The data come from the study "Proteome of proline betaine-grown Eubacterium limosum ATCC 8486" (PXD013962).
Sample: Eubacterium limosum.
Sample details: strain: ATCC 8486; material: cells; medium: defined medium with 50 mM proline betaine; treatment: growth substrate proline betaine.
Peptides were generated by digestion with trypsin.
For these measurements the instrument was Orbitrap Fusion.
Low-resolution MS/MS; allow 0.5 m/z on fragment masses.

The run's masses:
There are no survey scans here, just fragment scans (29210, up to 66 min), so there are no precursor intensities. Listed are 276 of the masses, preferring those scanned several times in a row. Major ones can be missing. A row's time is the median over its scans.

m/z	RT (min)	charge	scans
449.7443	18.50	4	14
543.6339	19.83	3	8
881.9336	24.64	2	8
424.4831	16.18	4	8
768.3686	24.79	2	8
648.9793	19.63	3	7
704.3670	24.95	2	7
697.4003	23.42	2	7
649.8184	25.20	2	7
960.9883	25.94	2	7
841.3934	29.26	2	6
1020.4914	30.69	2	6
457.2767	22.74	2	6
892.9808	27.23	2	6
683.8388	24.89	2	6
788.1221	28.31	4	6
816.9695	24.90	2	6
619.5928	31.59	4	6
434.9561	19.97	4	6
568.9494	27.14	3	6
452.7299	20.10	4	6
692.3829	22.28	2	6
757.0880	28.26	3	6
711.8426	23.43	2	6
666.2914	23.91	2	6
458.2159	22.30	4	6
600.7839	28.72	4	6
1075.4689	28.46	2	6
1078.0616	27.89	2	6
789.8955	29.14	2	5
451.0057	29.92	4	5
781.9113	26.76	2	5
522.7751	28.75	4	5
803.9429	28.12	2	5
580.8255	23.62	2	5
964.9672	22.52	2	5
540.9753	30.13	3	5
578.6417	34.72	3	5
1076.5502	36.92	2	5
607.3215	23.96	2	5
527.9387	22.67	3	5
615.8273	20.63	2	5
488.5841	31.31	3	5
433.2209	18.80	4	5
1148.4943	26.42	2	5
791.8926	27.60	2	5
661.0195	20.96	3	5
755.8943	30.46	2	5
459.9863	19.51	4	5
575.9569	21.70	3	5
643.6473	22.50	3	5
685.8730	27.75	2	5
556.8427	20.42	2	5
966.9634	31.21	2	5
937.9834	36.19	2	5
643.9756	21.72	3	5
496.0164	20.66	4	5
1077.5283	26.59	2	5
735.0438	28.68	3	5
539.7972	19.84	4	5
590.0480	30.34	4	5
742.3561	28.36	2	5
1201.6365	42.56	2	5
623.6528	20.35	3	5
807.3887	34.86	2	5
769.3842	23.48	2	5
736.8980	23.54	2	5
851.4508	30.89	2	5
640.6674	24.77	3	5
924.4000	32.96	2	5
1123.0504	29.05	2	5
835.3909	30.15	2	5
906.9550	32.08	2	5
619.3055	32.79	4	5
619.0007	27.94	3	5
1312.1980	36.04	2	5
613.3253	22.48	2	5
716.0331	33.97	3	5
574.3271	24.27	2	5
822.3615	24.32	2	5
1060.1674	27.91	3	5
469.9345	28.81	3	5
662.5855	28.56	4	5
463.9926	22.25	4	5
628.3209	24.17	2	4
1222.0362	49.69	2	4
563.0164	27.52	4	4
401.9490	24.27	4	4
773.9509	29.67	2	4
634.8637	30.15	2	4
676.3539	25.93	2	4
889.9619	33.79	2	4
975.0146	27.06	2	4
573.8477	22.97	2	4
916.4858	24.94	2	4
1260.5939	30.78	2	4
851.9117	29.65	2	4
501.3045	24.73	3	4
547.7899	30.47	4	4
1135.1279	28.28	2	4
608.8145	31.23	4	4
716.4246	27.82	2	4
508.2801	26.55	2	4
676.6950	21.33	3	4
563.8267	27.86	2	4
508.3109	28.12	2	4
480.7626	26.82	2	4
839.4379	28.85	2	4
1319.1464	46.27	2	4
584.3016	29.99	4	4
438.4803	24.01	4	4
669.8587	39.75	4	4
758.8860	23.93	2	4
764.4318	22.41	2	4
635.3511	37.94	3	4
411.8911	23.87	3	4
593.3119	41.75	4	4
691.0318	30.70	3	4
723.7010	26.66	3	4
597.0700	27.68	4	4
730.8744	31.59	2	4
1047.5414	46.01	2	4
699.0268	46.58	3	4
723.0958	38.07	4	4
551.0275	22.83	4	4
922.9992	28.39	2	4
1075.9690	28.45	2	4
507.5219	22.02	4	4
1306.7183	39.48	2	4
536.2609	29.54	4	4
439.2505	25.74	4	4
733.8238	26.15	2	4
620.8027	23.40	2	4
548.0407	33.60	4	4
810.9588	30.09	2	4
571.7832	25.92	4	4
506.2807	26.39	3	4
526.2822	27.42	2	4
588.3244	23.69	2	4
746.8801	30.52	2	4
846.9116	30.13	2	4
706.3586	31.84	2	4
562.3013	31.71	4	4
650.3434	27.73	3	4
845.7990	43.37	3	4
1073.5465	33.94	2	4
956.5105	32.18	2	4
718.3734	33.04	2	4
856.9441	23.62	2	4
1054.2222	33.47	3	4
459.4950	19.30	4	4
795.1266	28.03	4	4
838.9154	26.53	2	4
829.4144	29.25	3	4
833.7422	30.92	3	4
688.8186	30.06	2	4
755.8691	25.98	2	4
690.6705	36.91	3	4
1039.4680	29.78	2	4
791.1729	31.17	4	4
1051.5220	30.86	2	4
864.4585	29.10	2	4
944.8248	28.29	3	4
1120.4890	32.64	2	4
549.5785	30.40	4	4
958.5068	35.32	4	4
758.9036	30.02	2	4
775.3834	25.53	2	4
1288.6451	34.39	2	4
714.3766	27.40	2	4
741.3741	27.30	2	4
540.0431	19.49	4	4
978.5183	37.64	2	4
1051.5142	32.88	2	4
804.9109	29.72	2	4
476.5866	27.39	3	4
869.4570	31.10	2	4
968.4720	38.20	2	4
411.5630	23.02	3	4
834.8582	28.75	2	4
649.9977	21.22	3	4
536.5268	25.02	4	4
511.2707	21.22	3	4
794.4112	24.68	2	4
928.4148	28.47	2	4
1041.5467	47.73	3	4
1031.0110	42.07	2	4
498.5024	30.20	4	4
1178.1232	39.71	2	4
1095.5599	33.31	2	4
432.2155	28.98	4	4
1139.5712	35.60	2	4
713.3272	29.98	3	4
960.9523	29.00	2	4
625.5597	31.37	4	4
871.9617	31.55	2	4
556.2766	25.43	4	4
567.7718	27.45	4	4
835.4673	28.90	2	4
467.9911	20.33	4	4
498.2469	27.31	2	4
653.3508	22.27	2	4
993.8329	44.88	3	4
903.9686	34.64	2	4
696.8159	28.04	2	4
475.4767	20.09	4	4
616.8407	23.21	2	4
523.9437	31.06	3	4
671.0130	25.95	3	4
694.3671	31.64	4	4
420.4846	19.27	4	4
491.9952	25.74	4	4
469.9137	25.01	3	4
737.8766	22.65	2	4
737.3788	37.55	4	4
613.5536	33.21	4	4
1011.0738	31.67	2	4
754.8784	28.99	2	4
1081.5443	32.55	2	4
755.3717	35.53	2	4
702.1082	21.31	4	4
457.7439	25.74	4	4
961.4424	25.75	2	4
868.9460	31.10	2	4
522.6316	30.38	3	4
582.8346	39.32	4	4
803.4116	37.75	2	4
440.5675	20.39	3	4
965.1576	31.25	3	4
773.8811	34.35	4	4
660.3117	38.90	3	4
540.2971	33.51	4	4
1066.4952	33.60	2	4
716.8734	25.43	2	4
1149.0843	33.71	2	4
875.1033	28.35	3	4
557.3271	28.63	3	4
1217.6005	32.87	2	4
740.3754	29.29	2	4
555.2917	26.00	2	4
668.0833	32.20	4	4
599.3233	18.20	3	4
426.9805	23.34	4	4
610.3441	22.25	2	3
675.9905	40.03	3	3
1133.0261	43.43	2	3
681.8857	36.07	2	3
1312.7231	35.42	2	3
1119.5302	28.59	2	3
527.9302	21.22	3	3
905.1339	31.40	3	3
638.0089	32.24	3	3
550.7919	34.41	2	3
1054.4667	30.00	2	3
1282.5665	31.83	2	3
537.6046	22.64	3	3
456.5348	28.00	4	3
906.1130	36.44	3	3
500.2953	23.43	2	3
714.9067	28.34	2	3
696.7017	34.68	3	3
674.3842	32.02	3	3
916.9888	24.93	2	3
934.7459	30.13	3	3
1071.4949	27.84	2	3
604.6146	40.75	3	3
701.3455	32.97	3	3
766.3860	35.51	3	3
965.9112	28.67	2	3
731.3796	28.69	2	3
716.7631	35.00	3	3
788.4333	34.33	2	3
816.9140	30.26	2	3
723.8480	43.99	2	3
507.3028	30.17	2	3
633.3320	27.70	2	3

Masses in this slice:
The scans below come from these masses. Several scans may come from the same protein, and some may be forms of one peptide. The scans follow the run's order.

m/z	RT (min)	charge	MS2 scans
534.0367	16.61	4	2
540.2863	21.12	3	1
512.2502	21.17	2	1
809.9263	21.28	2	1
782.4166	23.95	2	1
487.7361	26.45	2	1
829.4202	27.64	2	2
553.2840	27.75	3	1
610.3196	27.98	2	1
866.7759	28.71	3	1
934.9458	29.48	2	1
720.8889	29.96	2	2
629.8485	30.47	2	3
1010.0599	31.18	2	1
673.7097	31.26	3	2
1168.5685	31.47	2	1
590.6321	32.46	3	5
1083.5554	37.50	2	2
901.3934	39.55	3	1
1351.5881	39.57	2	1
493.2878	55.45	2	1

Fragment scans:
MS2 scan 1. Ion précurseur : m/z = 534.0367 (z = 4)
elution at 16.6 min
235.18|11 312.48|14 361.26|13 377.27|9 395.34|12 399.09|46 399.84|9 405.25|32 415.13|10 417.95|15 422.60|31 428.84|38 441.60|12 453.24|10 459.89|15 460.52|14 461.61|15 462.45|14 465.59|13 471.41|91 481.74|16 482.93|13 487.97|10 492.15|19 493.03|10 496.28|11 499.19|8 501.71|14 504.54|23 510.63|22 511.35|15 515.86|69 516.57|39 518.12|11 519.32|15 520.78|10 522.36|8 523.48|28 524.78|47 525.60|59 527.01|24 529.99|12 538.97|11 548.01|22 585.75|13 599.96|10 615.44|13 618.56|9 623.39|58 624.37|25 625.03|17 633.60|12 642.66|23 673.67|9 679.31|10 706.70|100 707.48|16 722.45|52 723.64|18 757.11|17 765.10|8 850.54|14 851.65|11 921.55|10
Assigned peaks: none
Putative peptide: unknown

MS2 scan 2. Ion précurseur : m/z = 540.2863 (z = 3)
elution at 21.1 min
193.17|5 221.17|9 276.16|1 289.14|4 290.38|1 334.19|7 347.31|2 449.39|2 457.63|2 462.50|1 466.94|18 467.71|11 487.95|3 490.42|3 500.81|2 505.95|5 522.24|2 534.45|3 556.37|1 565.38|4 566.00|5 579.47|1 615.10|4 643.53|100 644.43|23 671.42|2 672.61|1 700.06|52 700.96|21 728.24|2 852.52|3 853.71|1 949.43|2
Assigned peaks: a2 = 193.17; b2 = 221.17; b3 = 334.19; b5 = 490.42; y9++ = 500.81; precursor-H2O+++ = 534.45; y10++ = 565.38; y11++ = 615.10; y12++ = 643.53; y13++ = 700.06
Putative peptide: GYIGVESNKPNAIEK
Estimated confidence: near certain
Other possibilities: none
Protein: Ion-translocating oxidoreductase complex subunit C (rnfC, A0AAC9QXY9)

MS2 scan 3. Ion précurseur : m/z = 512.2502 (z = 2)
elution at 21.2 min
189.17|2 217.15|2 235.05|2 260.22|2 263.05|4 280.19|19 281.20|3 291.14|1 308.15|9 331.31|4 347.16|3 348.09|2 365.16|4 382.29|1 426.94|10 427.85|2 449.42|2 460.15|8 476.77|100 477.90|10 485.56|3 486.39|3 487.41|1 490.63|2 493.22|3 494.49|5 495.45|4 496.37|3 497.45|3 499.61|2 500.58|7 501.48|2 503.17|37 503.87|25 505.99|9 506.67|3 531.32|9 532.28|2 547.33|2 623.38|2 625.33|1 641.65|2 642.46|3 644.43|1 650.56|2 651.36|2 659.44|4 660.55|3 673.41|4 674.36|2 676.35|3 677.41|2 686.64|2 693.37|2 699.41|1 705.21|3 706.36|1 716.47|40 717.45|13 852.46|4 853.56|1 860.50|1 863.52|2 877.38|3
Assigned peaks: a2 = 280.19; b2 = 308.15; y3 = 331.31; b3-H2O = 347.16; b3 = 365.16; b4 = 493.22; precursor-H2O++ = 503.17; y5 = 531.32; y5 13C = 532.28; y6-NH3 = 642.46; y6 = 659.44; b6-NH3 = 676.35; y7 = 716.47; y7 13C = 717.45; b8 = 877.38
Putative peptide: C(cam)FGQAEALK
Estimated confidence: near certain
Other possibilities: none
Protein: 3-dehydroquinate synthase (B2M23_04035, A0AAC9QSI9)

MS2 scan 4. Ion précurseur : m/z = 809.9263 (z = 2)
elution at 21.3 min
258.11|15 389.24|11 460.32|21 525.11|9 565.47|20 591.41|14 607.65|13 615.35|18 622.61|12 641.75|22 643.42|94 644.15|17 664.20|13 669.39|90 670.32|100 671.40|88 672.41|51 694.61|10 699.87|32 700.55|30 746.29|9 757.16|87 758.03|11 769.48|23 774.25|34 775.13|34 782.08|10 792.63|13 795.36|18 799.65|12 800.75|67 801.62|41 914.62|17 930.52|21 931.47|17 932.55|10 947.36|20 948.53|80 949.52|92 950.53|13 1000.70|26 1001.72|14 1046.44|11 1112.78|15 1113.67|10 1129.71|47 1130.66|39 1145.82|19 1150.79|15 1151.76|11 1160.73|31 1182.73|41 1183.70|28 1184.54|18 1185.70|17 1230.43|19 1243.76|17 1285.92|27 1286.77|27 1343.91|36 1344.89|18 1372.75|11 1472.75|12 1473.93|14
Same neutral mass as scan 2, at another charge and at about the same time. Shared peaks include scan 2's y10++, y12++ and y13++.
Assigned peaks: y3 = 389.24; y4 = 460.32; y10++ = 565.47; a6 = 591.41; y12++ = 643.42; y13++ = 699.87; y7 = 799.65; precursor-H2O++ = 800.75; b9-H2O = 930.52; b9 = 948.53; y9 = 1000.70; y9 13C = 1001.72; y10 = 1129.71; y10 13C = 1130.66; y12 = 1285.92; y12 13C = 1286.77; b13 = 1343.91; b13 13C = 1344.89; b14 = 1472.75
Putative peptide: GYIGVESNKPNAIEK
Estimated confidence: near certain
Other possibilities: none
Protein: Ion-translocating oxidoreductase complex subunit C (rnfC, A0AAC9QXY9)

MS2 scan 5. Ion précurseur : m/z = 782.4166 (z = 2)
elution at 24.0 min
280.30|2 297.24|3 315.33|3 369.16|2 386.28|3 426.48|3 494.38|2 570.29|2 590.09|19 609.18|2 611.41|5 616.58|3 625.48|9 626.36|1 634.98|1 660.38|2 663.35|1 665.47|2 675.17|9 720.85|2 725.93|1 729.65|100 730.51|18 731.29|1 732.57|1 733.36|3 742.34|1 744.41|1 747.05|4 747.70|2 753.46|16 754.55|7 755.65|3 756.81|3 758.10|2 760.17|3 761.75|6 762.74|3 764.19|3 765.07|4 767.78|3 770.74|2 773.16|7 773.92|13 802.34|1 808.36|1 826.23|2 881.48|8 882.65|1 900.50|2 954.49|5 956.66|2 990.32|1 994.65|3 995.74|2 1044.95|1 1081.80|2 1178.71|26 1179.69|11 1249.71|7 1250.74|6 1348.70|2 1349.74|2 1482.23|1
Assigned peaks: b3-H2O = 297.24; b3 = 315.33; b4 = 386.28; y10++ = 590.09; y11-H2O++ = 616.58; y11++ = 625.48; y12++ = 675.17; y6 = 753.46; y6 13C = 754.55; y7 = 881.48; y7 13C = 882.65; y8 = 994.65; y8 13C = 995.74; y10 = 1178.71; y10 13C = 1179.69; y11 = 1249.71; y11 13C = 1250.74; y12 = 1348.70; y12 13C = 1349.74
Putative peptide: NTVAPSIKPYGNFR
Estimated confidence: near certain
Other possibilities: none
Protein: Ion-translocating oxidoreductase complex subunit C (rnfC, A0AAC9QXY9)

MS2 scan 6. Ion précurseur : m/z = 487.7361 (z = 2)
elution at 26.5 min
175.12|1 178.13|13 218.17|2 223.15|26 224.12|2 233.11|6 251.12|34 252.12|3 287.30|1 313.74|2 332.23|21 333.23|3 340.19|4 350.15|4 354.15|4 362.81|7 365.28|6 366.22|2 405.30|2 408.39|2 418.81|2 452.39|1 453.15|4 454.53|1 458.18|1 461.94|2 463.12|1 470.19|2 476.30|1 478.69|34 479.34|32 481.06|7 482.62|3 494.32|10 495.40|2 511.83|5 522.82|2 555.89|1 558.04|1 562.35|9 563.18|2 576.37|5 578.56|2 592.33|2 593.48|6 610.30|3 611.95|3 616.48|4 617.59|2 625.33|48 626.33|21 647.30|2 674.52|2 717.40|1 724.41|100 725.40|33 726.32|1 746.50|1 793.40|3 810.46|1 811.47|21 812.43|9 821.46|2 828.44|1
Assigned peaks: a2 = 223.15; b2-H2O = 233.11; b2 = 251.12; b3-H2O = 332.23; b3 = 350.15; y6++ = 362.81; y3 = 365.28; y3 13C = 366.22; precursor-H2O++ = 478.69; y4 = 494.32; y4 13C = 495.40; b5 = 610.30; y5 = 625.33; y5 13C = 626.33; y6 = 724.41; y6 13C = 725.40; y7-H2O = 793.40; y7 = 811.47; y7 13C = 812.43
Putative peptide: YSVMEFAK
Estimated confidence: near certain
Other possibilities: none
Protein: 3-dehydroquinate synthase (B2M23_04035, A0AAC9QSI9)

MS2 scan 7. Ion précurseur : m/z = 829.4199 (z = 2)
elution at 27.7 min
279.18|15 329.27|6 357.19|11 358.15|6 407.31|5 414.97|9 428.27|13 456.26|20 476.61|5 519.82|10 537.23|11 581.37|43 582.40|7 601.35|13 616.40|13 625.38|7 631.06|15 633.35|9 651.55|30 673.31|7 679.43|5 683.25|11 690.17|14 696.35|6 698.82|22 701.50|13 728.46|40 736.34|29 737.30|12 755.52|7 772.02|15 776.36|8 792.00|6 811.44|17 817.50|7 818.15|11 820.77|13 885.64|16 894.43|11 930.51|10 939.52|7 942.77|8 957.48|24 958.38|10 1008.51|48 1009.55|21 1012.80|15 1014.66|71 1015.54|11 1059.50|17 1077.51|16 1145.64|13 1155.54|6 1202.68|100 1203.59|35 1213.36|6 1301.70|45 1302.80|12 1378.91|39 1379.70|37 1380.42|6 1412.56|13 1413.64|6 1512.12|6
Assigned peaks: a4 = 329.27; b4 = 357.19; a5 = 428.27; b5 = 456.26; y5 = 581.37; y5 13C = 582.40; a7 = 616.40; y13++ = 651.55; a8 = 673.31; b8-H2O = 683.25; b8 = 701.50; y6 = 728.46; y15++ = 736.34; y16++ = 772.02; b10-H2O or y7-H2O = 811.44; precursor-H2O++ = 820.77; b11 = 930.51; y9-H2O = 939.52; y9 = 957.48; y9 13C = 958.38; y10 = 1014.66; y10 13C = 1015.54; b12-H2O = 1059.50; b12 = 1077.51; y11 = 1145.64; y12 = 1202.68; y12 13C = 1203.59; y13 = 1301.70; y13 13C = 1302.80; b15 = 1412.56; b15 13C = 1413.64
Putative peptide: DAGIVGMGGATFPTHVK
Estimated confidence: near certain
Other possibilities: none
Protein: Ion-translocating oxidoreductase complex subunit C (rnfC, A0AAC9QXY9)

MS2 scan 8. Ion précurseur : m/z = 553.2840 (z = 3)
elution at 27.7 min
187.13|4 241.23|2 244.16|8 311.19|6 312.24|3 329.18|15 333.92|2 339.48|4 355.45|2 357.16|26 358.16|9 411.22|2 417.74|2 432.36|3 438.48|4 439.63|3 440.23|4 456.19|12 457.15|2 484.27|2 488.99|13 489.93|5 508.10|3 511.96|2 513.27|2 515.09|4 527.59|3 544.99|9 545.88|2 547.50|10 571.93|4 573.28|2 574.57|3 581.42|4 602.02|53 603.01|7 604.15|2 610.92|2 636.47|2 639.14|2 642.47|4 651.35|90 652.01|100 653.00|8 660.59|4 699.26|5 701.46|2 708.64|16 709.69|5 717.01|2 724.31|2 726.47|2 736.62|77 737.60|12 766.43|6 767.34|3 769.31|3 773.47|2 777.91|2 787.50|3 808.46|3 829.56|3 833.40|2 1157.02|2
The same neutral mass as scan 7, in a different charge state and at about the same time. The peaks in common include that scan's b4, b5, b8, y5, y13++ and y15++.
Assigned peaks: b2 = 187.13; b3 = 244.16; a4 = 329.18; b4 = 357.16; b4 13C = 358.16; b5 = 456.19; b5 13C = 457.15; y4 = 484.27; b6 = 513.27; precursor-H2O+++ = 547.50; y11++ = 573.28; y5 = 581.42; y12++ = 602.02; y13++ = 651.35; b8 = 701.46; y15++ = 736.62
Putative peptide: DAGIVGMGGATFPTHVK
Estimated confidence: near certain
Other possibilities: none
Protein: Ion-translocating oxidoreductase complex subunit C (rnfC, A0AAC9QXY9)

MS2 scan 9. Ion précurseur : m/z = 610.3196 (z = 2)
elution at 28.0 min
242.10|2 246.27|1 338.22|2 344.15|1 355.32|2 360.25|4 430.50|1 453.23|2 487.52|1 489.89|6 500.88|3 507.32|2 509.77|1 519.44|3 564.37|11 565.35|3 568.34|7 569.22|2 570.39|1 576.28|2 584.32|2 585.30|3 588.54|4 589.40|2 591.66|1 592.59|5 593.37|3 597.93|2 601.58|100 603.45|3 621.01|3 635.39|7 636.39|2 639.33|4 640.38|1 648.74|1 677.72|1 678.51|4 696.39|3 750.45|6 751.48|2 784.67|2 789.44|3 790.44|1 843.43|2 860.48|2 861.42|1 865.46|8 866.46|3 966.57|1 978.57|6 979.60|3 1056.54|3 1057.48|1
Assigned peaks: y2 = 246.27; b3-NH3 = 338.22; y3 = 360.25; b4-NH3 = 453.23; y9++ = 489.89; y4 = 507.32; y5 = 564.37; y5 13C = 565.35; b5-NH3 = 568.34; b5-NH3 13C = 569.22; b5 = 585.30; precursor-H2O++ = 601.58; y6 = 635.39; y6 13C = 636.39; b6-NH3 = 639.33; b6-NH3 13C = 640.38; b7-NH3 = 696.39; y7 = 750.45; y7 13C = 751.48; b8-NH3 = 843.43; b8 = 860.48; b8 13C = 861.42; y8 = 865.46; y8 13C = 866.46; y9 = 978.57; y9 13C = 979.60; b10-NH3 = 1056.54; b10-NH3 13C = 1057.48
Putative peptide: QLLDDAGFNVK
Estimated confidence: near certain
Other possibilities: none
Protein: 3-dehydroquinate synthase (B2M23_04035, A0AAC9QSI9)

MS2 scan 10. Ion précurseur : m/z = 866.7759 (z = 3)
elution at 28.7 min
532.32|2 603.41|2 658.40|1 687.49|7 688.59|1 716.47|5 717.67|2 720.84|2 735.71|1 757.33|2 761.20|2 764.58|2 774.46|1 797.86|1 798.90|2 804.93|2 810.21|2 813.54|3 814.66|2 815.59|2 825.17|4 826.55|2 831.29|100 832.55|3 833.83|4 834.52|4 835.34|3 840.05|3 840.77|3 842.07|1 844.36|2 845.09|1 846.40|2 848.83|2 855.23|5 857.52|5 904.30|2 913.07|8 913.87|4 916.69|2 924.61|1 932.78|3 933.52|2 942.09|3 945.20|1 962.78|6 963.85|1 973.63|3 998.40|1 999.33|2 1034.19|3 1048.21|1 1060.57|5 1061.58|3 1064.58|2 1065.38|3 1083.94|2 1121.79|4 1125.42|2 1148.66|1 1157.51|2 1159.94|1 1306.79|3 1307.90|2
Assigned peaks: y6 = 716.47; b17++ = 813.54; y18++ = 913.07; b20++ = 942.09; y19++ = 962.78; y9 = 973.63; b22++ = 1034.19; y10 = 1060.57; y10 13C = 1061.58; y21++ = 1064.58; y22++ = 1121.79
Putative peptide: VGEANGFVSAPVHSSVSGTVIAVEER
Estimated confidence: near certain
Other possibilities: none
Protein: Ion-translocating oxidoreductase complex subunit C (rnfC, A0AAC9QXY9)

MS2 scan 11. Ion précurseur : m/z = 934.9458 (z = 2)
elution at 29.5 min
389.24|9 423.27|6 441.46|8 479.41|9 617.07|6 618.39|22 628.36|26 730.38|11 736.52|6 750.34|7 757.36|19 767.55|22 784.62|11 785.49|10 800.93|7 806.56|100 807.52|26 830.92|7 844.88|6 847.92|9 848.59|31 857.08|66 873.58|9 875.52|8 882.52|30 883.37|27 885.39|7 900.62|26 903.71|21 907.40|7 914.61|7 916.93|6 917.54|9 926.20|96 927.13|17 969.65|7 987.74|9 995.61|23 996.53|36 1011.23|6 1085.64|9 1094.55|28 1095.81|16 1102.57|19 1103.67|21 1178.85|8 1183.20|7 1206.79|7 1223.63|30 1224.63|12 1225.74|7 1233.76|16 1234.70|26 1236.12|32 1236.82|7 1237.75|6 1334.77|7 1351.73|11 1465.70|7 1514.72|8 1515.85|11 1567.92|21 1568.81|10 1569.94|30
Assigned peaks: y5 = 479.41; a6 = 618.39; b6-H2O = 628.36; y7-NH3 = 750.34; b7-H2O = 757.36; y7 = 767.55; y14++ = 806.56; y15++ = 857.08; y8 = 882.52; y16++ = 885.39; precursor-H2O++ = 926.20; b9-H2O = 969.65; b9 = 987.74; y9 = 995.61; b10-NH3 = 1085.64; y10 = 1094.55; b10 = 1102.57; y11-NH3 = 1206.79; y11 = 1223.63; y11 13C = 1224.63; y12-NH3 = 1334.77; y12 = 1351.73; y13 = 1514.72
Putative peptide: VGTPYQEVIDQC(cam)GGFAK
Estimated confidence: near certain
Other possibilities: none
Protein: Ion-translocating oxidoreductase complex subunit C (rnfC, A0AAC9QXY9)

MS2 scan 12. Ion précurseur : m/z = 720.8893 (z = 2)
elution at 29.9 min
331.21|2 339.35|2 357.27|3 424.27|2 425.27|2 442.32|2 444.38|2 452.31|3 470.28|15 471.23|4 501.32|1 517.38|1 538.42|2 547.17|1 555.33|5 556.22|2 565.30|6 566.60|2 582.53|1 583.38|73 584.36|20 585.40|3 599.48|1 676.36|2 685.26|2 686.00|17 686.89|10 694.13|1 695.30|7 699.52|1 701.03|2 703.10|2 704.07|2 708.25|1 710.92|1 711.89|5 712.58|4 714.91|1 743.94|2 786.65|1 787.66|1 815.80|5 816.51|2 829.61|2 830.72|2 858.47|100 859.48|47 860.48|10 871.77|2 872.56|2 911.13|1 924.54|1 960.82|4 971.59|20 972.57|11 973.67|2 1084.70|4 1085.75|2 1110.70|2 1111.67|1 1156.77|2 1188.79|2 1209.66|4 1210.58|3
Assigned peaks: b4 = 357.27; b5-H2O = 452.31; b5 = 470.28; b5 13C = 471.23; a6 = 555.33; b6-H2O = 565.30; b6 = 583.38; b6 13C = 584.36; precursor-H2O++ = 711.89; y8 = 858.47; y8 13C = 859.48; y9 = 971.59; y9 13C = 972.57; y10 = 1084.70; y10 13C = 1085.75; b11 = 1110.70; b11 13C = 1111.67; b12 = 1209.66; b12 13C = 1210.58
Putative peptide: GGELLIPDESVVGR
Estimated confidence: near certain
Other possibilities: none
Protein: 3-dehydroquinate synthase (B2M23_04035, A0AAC9QSI9)

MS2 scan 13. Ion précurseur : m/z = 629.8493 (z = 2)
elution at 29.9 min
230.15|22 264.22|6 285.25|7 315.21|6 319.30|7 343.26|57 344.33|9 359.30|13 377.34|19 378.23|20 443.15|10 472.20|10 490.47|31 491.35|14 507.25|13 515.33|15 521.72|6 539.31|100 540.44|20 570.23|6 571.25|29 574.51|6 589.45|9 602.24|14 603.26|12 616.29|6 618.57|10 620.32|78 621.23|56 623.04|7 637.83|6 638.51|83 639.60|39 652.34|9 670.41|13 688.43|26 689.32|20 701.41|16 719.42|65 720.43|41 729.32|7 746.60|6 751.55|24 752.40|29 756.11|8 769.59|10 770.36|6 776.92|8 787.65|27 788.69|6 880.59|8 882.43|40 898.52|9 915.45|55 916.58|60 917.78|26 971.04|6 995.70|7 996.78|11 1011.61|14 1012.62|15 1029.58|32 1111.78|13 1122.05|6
Assigned peaks: b2 = 230.15; a3 = 315.21; b3 = 343.26; y3-H2O = 359.30; y3 = 377.34; b4 = 472.20; y4 = 490.47; y4 13C = 491.35; y9++ = 515.33; b5 = 571.25; y5 = 589.45; b6-H2O = 652.34; b6 = 670.41; y6 = 688.43; b7-H2O = 751.55; b7-NH3 = 752.40; b7 or y7-H2O = 769.59; y7 = 787.65; y7 13C = 788.69; b8 = 882.43; y8-H2O = 898.52; y8 = 916.58; y8 13C = 917.78; b9 = 1011.61; y9-NH3 = 1012.62; y9 = 1029.58
Putative peptide: DNIEVVVLETK
Estimated confidence: near certain
Other possibilities: none
Protein: Ion-translocating oxidoreductase complex subunit C (rnfC, A0AAC9QXY9)

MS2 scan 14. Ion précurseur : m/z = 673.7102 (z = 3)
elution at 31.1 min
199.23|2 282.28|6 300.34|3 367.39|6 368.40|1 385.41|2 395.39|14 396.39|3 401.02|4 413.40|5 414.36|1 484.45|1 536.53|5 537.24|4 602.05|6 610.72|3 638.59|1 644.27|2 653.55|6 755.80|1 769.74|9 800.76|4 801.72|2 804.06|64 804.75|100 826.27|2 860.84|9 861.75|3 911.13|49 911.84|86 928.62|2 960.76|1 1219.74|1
Assigned peaks: b2 = 199.23; b3-H2O = 282.28; b3 = 300.34; a4 = 385.41; b4-H2O = 395.39; b4-H2O 13C = 396.39; y7++ = 401.02; b4 = 413.40; b4 13C = 414.36; y15+++ = 536.53; b12++ = 610.72; y15++ = 804.06; y16++ = 860.84; y17++ = 911.13; y9 = 928.62; b12 = 1219.74
Putative peptide: VVTIPMSLHIGAPC(cam)TPVVK
Estimated confidence: very likely
Other possibilities: none
Protein: Ion-translocating oxidoreductase complex subunit C (rnfC, A0AAC9QXY9)

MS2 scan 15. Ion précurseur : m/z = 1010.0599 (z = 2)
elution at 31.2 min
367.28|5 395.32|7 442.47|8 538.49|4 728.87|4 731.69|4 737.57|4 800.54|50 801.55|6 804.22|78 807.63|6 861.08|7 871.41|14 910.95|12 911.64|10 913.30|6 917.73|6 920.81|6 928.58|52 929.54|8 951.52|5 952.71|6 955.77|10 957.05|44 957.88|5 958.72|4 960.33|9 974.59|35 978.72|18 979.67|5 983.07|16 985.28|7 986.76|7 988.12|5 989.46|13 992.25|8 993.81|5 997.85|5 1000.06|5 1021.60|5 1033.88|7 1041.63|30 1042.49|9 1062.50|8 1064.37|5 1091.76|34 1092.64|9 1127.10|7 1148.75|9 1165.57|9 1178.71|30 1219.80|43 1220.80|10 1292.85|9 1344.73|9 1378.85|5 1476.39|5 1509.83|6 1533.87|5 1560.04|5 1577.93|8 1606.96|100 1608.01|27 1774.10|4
Same neutral mass as scan 14, at another charge and at about the same time. Recurring here: scan 14's b12, y9, y15++ and y17++.
Assigned peaks: b4-H2O = 395.32; y4 = 442.47; y7 = 800.54; y7 13C = 801.55; y15++ = 804.22; y8 = 871.41; y17++ = 910.95; y9 = 928.58; y9 13C = 929.54; b9 = 978.72; b9 13C = 979.67; y10 = 1041.63; y10 13C = 1042.49; b10 = 1091.76; b10 13C = 1092.64; b11 = 1148.75; y11 = 1178.71; b12 = 1219.80; b12 13C = 1220.80; y13 = 1378.85; y14 = 1509.83; b15-H2O = 1560.04; b15 = 1577.93; y15 = 1606.96; y15 13C = 1608.01; b17 = 1774.10
Putative peptide: VVTIPMSLHIGAPC(cam)TPVVK
Estimated confidence: near certain
Other possibilities: none
Protein: Ion-translocating oxidoreductase complex subunit C (rnfC, A0AAC9QXY9)

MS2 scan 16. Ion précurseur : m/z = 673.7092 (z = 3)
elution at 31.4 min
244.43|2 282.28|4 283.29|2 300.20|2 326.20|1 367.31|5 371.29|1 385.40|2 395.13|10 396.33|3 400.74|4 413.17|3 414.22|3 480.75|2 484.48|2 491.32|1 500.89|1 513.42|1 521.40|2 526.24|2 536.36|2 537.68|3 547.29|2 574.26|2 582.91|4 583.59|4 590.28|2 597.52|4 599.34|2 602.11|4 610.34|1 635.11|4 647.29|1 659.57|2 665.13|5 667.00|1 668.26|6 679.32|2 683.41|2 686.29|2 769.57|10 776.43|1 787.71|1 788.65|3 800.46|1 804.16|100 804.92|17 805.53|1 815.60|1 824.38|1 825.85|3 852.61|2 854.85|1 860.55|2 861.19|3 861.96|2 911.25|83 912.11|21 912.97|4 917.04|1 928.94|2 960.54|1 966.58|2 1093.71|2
The same precursor as scan 14 and at about the same time. The peaks in common include that scan's b3, b4, y7++, y15++, y16++ and y17++.
Assigned peaks: b3-H2O = 282.28; b3 = 300.20; b4-H2O = 395.13; b4-H2O 13C = 396.33; y7++ = 400.74; b4 = 413.17; y10++ = 521.40; y15++ = 804.16; y16++ = 860.55; y17++ = 911.25
Putative peptide: VVTIPMSLHIGAPC(cam)TPVVK
Estimated confidence: very likely
Other possibilities: none
Protein: Ion-translocating oxidoreductase complex subunit C (rnfC, A0AAC9QXY9)

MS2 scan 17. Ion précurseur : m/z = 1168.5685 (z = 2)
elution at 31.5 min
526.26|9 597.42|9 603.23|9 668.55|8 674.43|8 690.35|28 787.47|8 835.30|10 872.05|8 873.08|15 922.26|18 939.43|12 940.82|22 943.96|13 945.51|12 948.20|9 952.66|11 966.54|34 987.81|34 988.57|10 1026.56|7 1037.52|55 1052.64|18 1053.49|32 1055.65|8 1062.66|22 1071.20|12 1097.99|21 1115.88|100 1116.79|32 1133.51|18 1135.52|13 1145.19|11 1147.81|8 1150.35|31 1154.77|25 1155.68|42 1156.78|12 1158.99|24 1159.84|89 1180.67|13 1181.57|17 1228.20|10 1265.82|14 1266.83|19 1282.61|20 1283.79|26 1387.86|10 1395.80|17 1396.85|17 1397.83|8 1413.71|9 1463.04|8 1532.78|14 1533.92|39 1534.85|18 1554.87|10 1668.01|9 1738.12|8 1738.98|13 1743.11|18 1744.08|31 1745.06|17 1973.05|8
Assigned peaks: y4 = 526.26; y5 = 597.42; y6 = 668.55; y15++ = 872.05; b8 = 939.43; y17++ = 987.81; b9 = 1052.64; y10 = 1154.77; precursor-H2O++ = 1158.99; b10 = 1180.67; y11-NH3 = 1265.82; y11 = 1282.61; y12 = 1395.80; y12 13C = 1396.85; y13 = 1532.78; b15 = 1738.12; y15 = 1743.11
Putative peptide: C(cam)AEAC(cam)PIHLQPLYLAAYSEK as its M+2 isotope
Estimated confidence: very likely
Other possibilities: none
Protein: Ion-translocating oxidoreductase complex subunit C (rnfC, A0AAC9QXY9)

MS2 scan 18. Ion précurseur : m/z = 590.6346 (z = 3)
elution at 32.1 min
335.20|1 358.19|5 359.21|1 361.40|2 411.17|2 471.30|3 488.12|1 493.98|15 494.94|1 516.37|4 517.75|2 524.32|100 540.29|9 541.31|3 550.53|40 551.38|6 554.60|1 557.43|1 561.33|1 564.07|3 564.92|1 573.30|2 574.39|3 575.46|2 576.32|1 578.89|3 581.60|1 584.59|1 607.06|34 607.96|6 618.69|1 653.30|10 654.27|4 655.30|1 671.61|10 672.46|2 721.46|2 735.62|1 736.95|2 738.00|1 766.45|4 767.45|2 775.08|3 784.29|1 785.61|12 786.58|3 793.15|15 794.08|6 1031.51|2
Assigned peaks: y10++ = 493.98; y15+++ = 524.32; b5-H2O = 540.29; b5-H2O 13C = 541.31; y11++ = 550.53; y6 = 574.39; y6 13C = 575.46; y12++ = 607.06; b6 or y13++ = 671.61; b15-H2O++ = 775.08; y15++ = 785.61
Putative peptide: EAPMELIHAGFGDVVGK
Estimated confidence: near certain
Other possibilities: none
Protein: 3-dehydroquinate synthase (B2M23_04035, A0AAC9QSI9)

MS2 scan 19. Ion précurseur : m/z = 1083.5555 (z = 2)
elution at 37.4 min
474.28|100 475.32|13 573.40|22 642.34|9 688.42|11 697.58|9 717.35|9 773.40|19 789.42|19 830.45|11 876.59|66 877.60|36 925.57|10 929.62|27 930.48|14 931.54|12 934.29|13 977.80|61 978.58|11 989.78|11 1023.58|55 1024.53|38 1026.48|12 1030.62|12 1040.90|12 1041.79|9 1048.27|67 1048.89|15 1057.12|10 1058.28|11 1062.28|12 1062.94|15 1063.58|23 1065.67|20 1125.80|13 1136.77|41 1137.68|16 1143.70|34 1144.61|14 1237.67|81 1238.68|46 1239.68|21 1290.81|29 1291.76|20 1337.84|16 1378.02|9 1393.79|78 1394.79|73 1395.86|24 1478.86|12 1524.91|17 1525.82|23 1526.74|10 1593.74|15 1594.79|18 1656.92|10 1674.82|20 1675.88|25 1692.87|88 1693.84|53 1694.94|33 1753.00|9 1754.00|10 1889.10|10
Assigned peaks: y4 = 474.28; y4 13C = 475.32; y5 = 573.40; b7 = 642.34; y6 = 688.42; y13++ = 697.58; b8 = 773.40; y7 = 789.42; b9 = 830.45; y8 = 876.59; y8 13C = 877.60; b10 = 929.62; b10 13C = 930.48; y18++ = 934.29; y19++ = 977.80; y9 = 1023.58; y9 13C = 1024.53; b11 = 1030.62; y10 = 1136.77; y10 13C = 1137.68; b12 = 1143.70; b12 13C = 1144.61; y11 = 1237.67; y11 13C = 1238.68; b13 = 1290.81; b13 13C = 1291.76; y13 = 1393.79; y13 13C = 1394.79; b15 = 1478.86; y14 = 1524.91; b16 = 1593.74; b16 13C = 1594.79; b17-H2O = 1674.82; b17 = 1692.87; b17 13C = 1693.84; y16 = 1753.00; y16 13C = 1754.00; b19 = 1889.10
Putative peptide: VISGGPMMGVTLFSTDVPVMK
Estimated confidence: near certain
Other possibilities: none
Protein: Ion-translocating oxidoreductase complex subunit C (rnfC, A0AAC9QXY9)

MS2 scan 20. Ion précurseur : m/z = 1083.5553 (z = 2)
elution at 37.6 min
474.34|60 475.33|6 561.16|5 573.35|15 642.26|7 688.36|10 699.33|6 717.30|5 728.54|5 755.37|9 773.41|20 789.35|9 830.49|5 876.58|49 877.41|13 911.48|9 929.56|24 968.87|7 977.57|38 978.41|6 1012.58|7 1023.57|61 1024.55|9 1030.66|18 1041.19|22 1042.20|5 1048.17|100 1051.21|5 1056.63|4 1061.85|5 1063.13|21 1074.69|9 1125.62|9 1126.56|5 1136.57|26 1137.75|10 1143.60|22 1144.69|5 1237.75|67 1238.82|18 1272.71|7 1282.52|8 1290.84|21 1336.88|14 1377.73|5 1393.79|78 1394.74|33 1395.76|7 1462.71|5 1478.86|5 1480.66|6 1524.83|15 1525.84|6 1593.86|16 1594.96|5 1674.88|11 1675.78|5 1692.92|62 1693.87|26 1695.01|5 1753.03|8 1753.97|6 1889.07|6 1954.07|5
The same precursor as scan 19 and at about the same time. The peaks in common include that scan's y8, y9, y10, y11, y13, y14, y16 and y19++.
Assigned peaks: y4 = 474.34; y4 13C = 475.33; y5 = 573.35; b7 = 642.26; y6 = 688.36; b8-H2O = 755.37; b8 = 773.41; y7 = 789.35; b9 = 830.49; y8 = 876.58; y8 13C = 877.41; b10-H2O = 911.48; b10 = 929.56; y19++ = 977.57; b11-H2O = 1012.58; y9 = 1023.57; y9 13C = 1024.55; b11 = 1030.66; precursor-H2O++ = 1074.69; b12-H2O = 1125.62; b12-H2O 13C = 1126.56; y10 = 1136.57; y10 13C = 1137.75; b12 = 1143.60; b12 13C = 1144.69; y11 = 1237.75; y11 13C = 1238.82; b13-H2O = 1272.71; b13 = 1290.84; y12 = 1336.88; b14 = 1377.73; y13 = 1393.79; y13 13C = 1394.74; b15 = 1478.86; y14 = 1524.83; y14 13C = 1525.84; b16 = 1593.86; b16 13C = 1594.96; b17-H2O = 1674.88; b17-H2O 13C = 1675.78; b17 = 1692.92; b17 13C = 1693.87; y16 = 1753.03; y16 13C = 1753.97; b19 = 1889.07; y19 = 1954.07
Putative peptide: VISGGPMMGVTLFSTDVPVMK
Estimated confidence: near certain
Other possibilities: none
Protein: Ion-translocating oxidoreductase complex subunit C (rnfC, A0AAC9QXY9)

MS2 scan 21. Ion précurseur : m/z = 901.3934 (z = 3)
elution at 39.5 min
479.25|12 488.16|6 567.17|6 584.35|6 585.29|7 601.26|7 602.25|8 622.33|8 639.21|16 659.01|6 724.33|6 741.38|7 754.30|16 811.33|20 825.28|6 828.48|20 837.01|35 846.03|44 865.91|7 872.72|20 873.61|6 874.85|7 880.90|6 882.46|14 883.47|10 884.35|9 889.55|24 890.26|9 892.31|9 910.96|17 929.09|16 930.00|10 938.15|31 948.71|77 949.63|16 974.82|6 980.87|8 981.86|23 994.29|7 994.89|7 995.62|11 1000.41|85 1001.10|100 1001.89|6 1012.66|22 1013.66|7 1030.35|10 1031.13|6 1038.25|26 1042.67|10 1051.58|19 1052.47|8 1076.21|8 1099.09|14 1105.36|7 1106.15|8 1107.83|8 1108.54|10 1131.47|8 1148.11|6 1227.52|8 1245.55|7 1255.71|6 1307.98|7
Assigned peaks: y4 = 479.25; b4 = 488.16; b5-NH3 = 584.35; b5 = 601.26; y5-NH3 = 622.33; y5 = 639.21; y11++ = 659.01; y12++ = 724.33; y6 = 754.30; b7 = 828.48; b15++ = 837.01; y14++ = 846.03; b8-NH3 = 882.46; b8-NH3 13C = 883.47; y16-H2O++ = 929.09; y16++ = 938.15; b9-NH3 = 995.62; b9 = 1012.66; b9 13C = 1013.66; y8 = 1030.35; y18-H2O++ = 1042.67; y18++ = 1051.58; y19-H2O++ = 1099.09; y9 = 1131.47; y10 = 1245.55; b11 = 1255.71
Putative peptide: MNEILNLAINEMANTEFDC(cam)SC(cam)GR
Estimated confidence: near certain
Other possibilities: none
Protein: 3-dehydroquinate synthase (B2M23_04035, A0AAC9QSI9)

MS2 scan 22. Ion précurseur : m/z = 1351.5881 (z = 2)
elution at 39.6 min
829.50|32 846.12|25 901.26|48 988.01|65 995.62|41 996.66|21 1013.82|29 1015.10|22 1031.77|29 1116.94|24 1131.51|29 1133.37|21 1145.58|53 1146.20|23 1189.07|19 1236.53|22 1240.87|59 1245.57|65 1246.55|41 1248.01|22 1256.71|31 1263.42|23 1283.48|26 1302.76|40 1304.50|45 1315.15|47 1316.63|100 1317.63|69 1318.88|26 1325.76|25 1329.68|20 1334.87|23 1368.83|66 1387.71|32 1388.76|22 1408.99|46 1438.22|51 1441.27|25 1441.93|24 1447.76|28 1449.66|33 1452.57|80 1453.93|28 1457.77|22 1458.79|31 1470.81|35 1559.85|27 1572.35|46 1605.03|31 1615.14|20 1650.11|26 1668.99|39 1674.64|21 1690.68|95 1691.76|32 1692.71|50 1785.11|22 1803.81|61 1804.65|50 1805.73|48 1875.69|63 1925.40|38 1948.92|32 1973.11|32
The same neutral mass as scan 21, in a different charge state and at about the same time. Recurring here: that scan's y9, y10 and y14++.
Assigned peaks: y14++ = 846.12; b9-NH3 = 995.62; b9-NH3 13C = 996.66; y9 = 1131.51; y10 = 1245.57; y10 13C = 1246.55; y11 = 1316.63; y11 13C = 1317.63; y12 = 1447.76; b13 = 1457.77; y14 = 1690.68; y14 13C = 1691.76; y15 = 1803.81; y15 13C = 1804.65; b17 = 1948.92
Putative peptide: MNEILNLAINEMANTEFDC(cam)SC(cam)GR
Estimated confidence: very likely
Other possibilities: none
Protein: 3-dehydroquinate synthase (B2M23_04035, A0AAC9QSI9)

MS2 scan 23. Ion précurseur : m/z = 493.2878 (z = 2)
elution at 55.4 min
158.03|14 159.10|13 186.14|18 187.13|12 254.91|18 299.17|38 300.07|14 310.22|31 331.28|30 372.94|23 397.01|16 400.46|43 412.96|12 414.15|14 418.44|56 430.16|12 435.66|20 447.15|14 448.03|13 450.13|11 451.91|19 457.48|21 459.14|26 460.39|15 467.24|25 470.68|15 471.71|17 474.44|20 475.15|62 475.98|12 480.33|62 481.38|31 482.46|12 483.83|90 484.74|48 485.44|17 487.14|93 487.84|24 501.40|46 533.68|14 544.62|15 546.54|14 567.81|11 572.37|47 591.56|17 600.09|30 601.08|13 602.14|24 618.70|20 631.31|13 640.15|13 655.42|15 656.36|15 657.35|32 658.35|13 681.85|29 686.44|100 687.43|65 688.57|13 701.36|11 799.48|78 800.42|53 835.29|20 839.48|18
Assigned peaks: none
Putative peptide: unknown

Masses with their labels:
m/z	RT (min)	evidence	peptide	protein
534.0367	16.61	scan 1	no label	-
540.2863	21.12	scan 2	GYIGVESNKPNAIEK	rnfC
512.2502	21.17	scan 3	C(cam)FGQAEALK	3-dehydroquinate synthase (A0AAC9QSI9)
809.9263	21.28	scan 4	GYIGVESNKPNAIEK	rnfC
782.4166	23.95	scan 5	NTVAPSIKPYGNFR	rnfC
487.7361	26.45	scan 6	YSVMEFAK	3-dehydroquinate synthase (A0AAC9QSI9)
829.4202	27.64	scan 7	DAGIVGMGGATFPTHVK	rnfC
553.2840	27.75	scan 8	DAGIVGMGGATFPTHVK	rnfC
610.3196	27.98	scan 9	QLLDDAGFNVK	3-dehydroquinate synthase (A0AAC9QSI9)
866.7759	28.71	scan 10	VGEANGFVSAPVHSSVSGTVIAVEER	rnfC
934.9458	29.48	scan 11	VGTPYQEVIDQC(cam)GGFAK	rnfC
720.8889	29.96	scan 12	GGELLIPDESVVGR	3-dehydroquinate synthase (A0AAC9QSI9)
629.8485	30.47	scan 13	DNIEVVVLETK	rnfC
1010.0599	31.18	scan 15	VVTIPMSLHIGAPC(cam)TPVVK	rnfC
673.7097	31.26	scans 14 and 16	VVTIPMSLHIGAPC(cam)TPVVK	rnfC
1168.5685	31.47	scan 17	C(cam)AEAC(cam)PIHLQPLYLAAYSEK as its M+2 isotope	rnfC
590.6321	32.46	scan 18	EAPMELIHAGFGDVVGK	3-dehydroquinate synthase (A0AAC9QSI9)
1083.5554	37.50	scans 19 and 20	VISGGPMMGVTLFSTDVPVMK	rnfC
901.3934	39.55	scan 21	MNEILNLAINEMANTEFDC(cam)SC(cam)GR	3-dehydroquinate synthase (A0AAC9QSI9)
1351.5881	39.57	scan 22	MNEILNLAINEMANTEFDC(cam)SC(cam)GR	3-dehydroquinate synthase (A0AAC9QSI9)
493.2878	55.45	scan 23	no label	-

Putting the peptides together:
- Scans 2, 4, 5, 7, 8, 10, 11, 13, 14, 15, 16, 17, 19 and 20: 9 peptides of Ion-translocating oxidoreductase complex subunit C (rnfC, A0AAC9QXY9). These scans cover residues 36-54, 65-90, 109-122, 135-151, 204-218, 227-237, 309-325, 330-350 and 377-396 of its 446 residues.
- Scans 3, 6, 9, 12, 18, 21 and 22: 6 peptides of 3-dehydroquinate synthase (B2M23_04035, A0AAC9QSI9). These scans cover residues 1-23, 72-82, 89-102, 182-198, 231-239 and 367-374 of its 393 residues.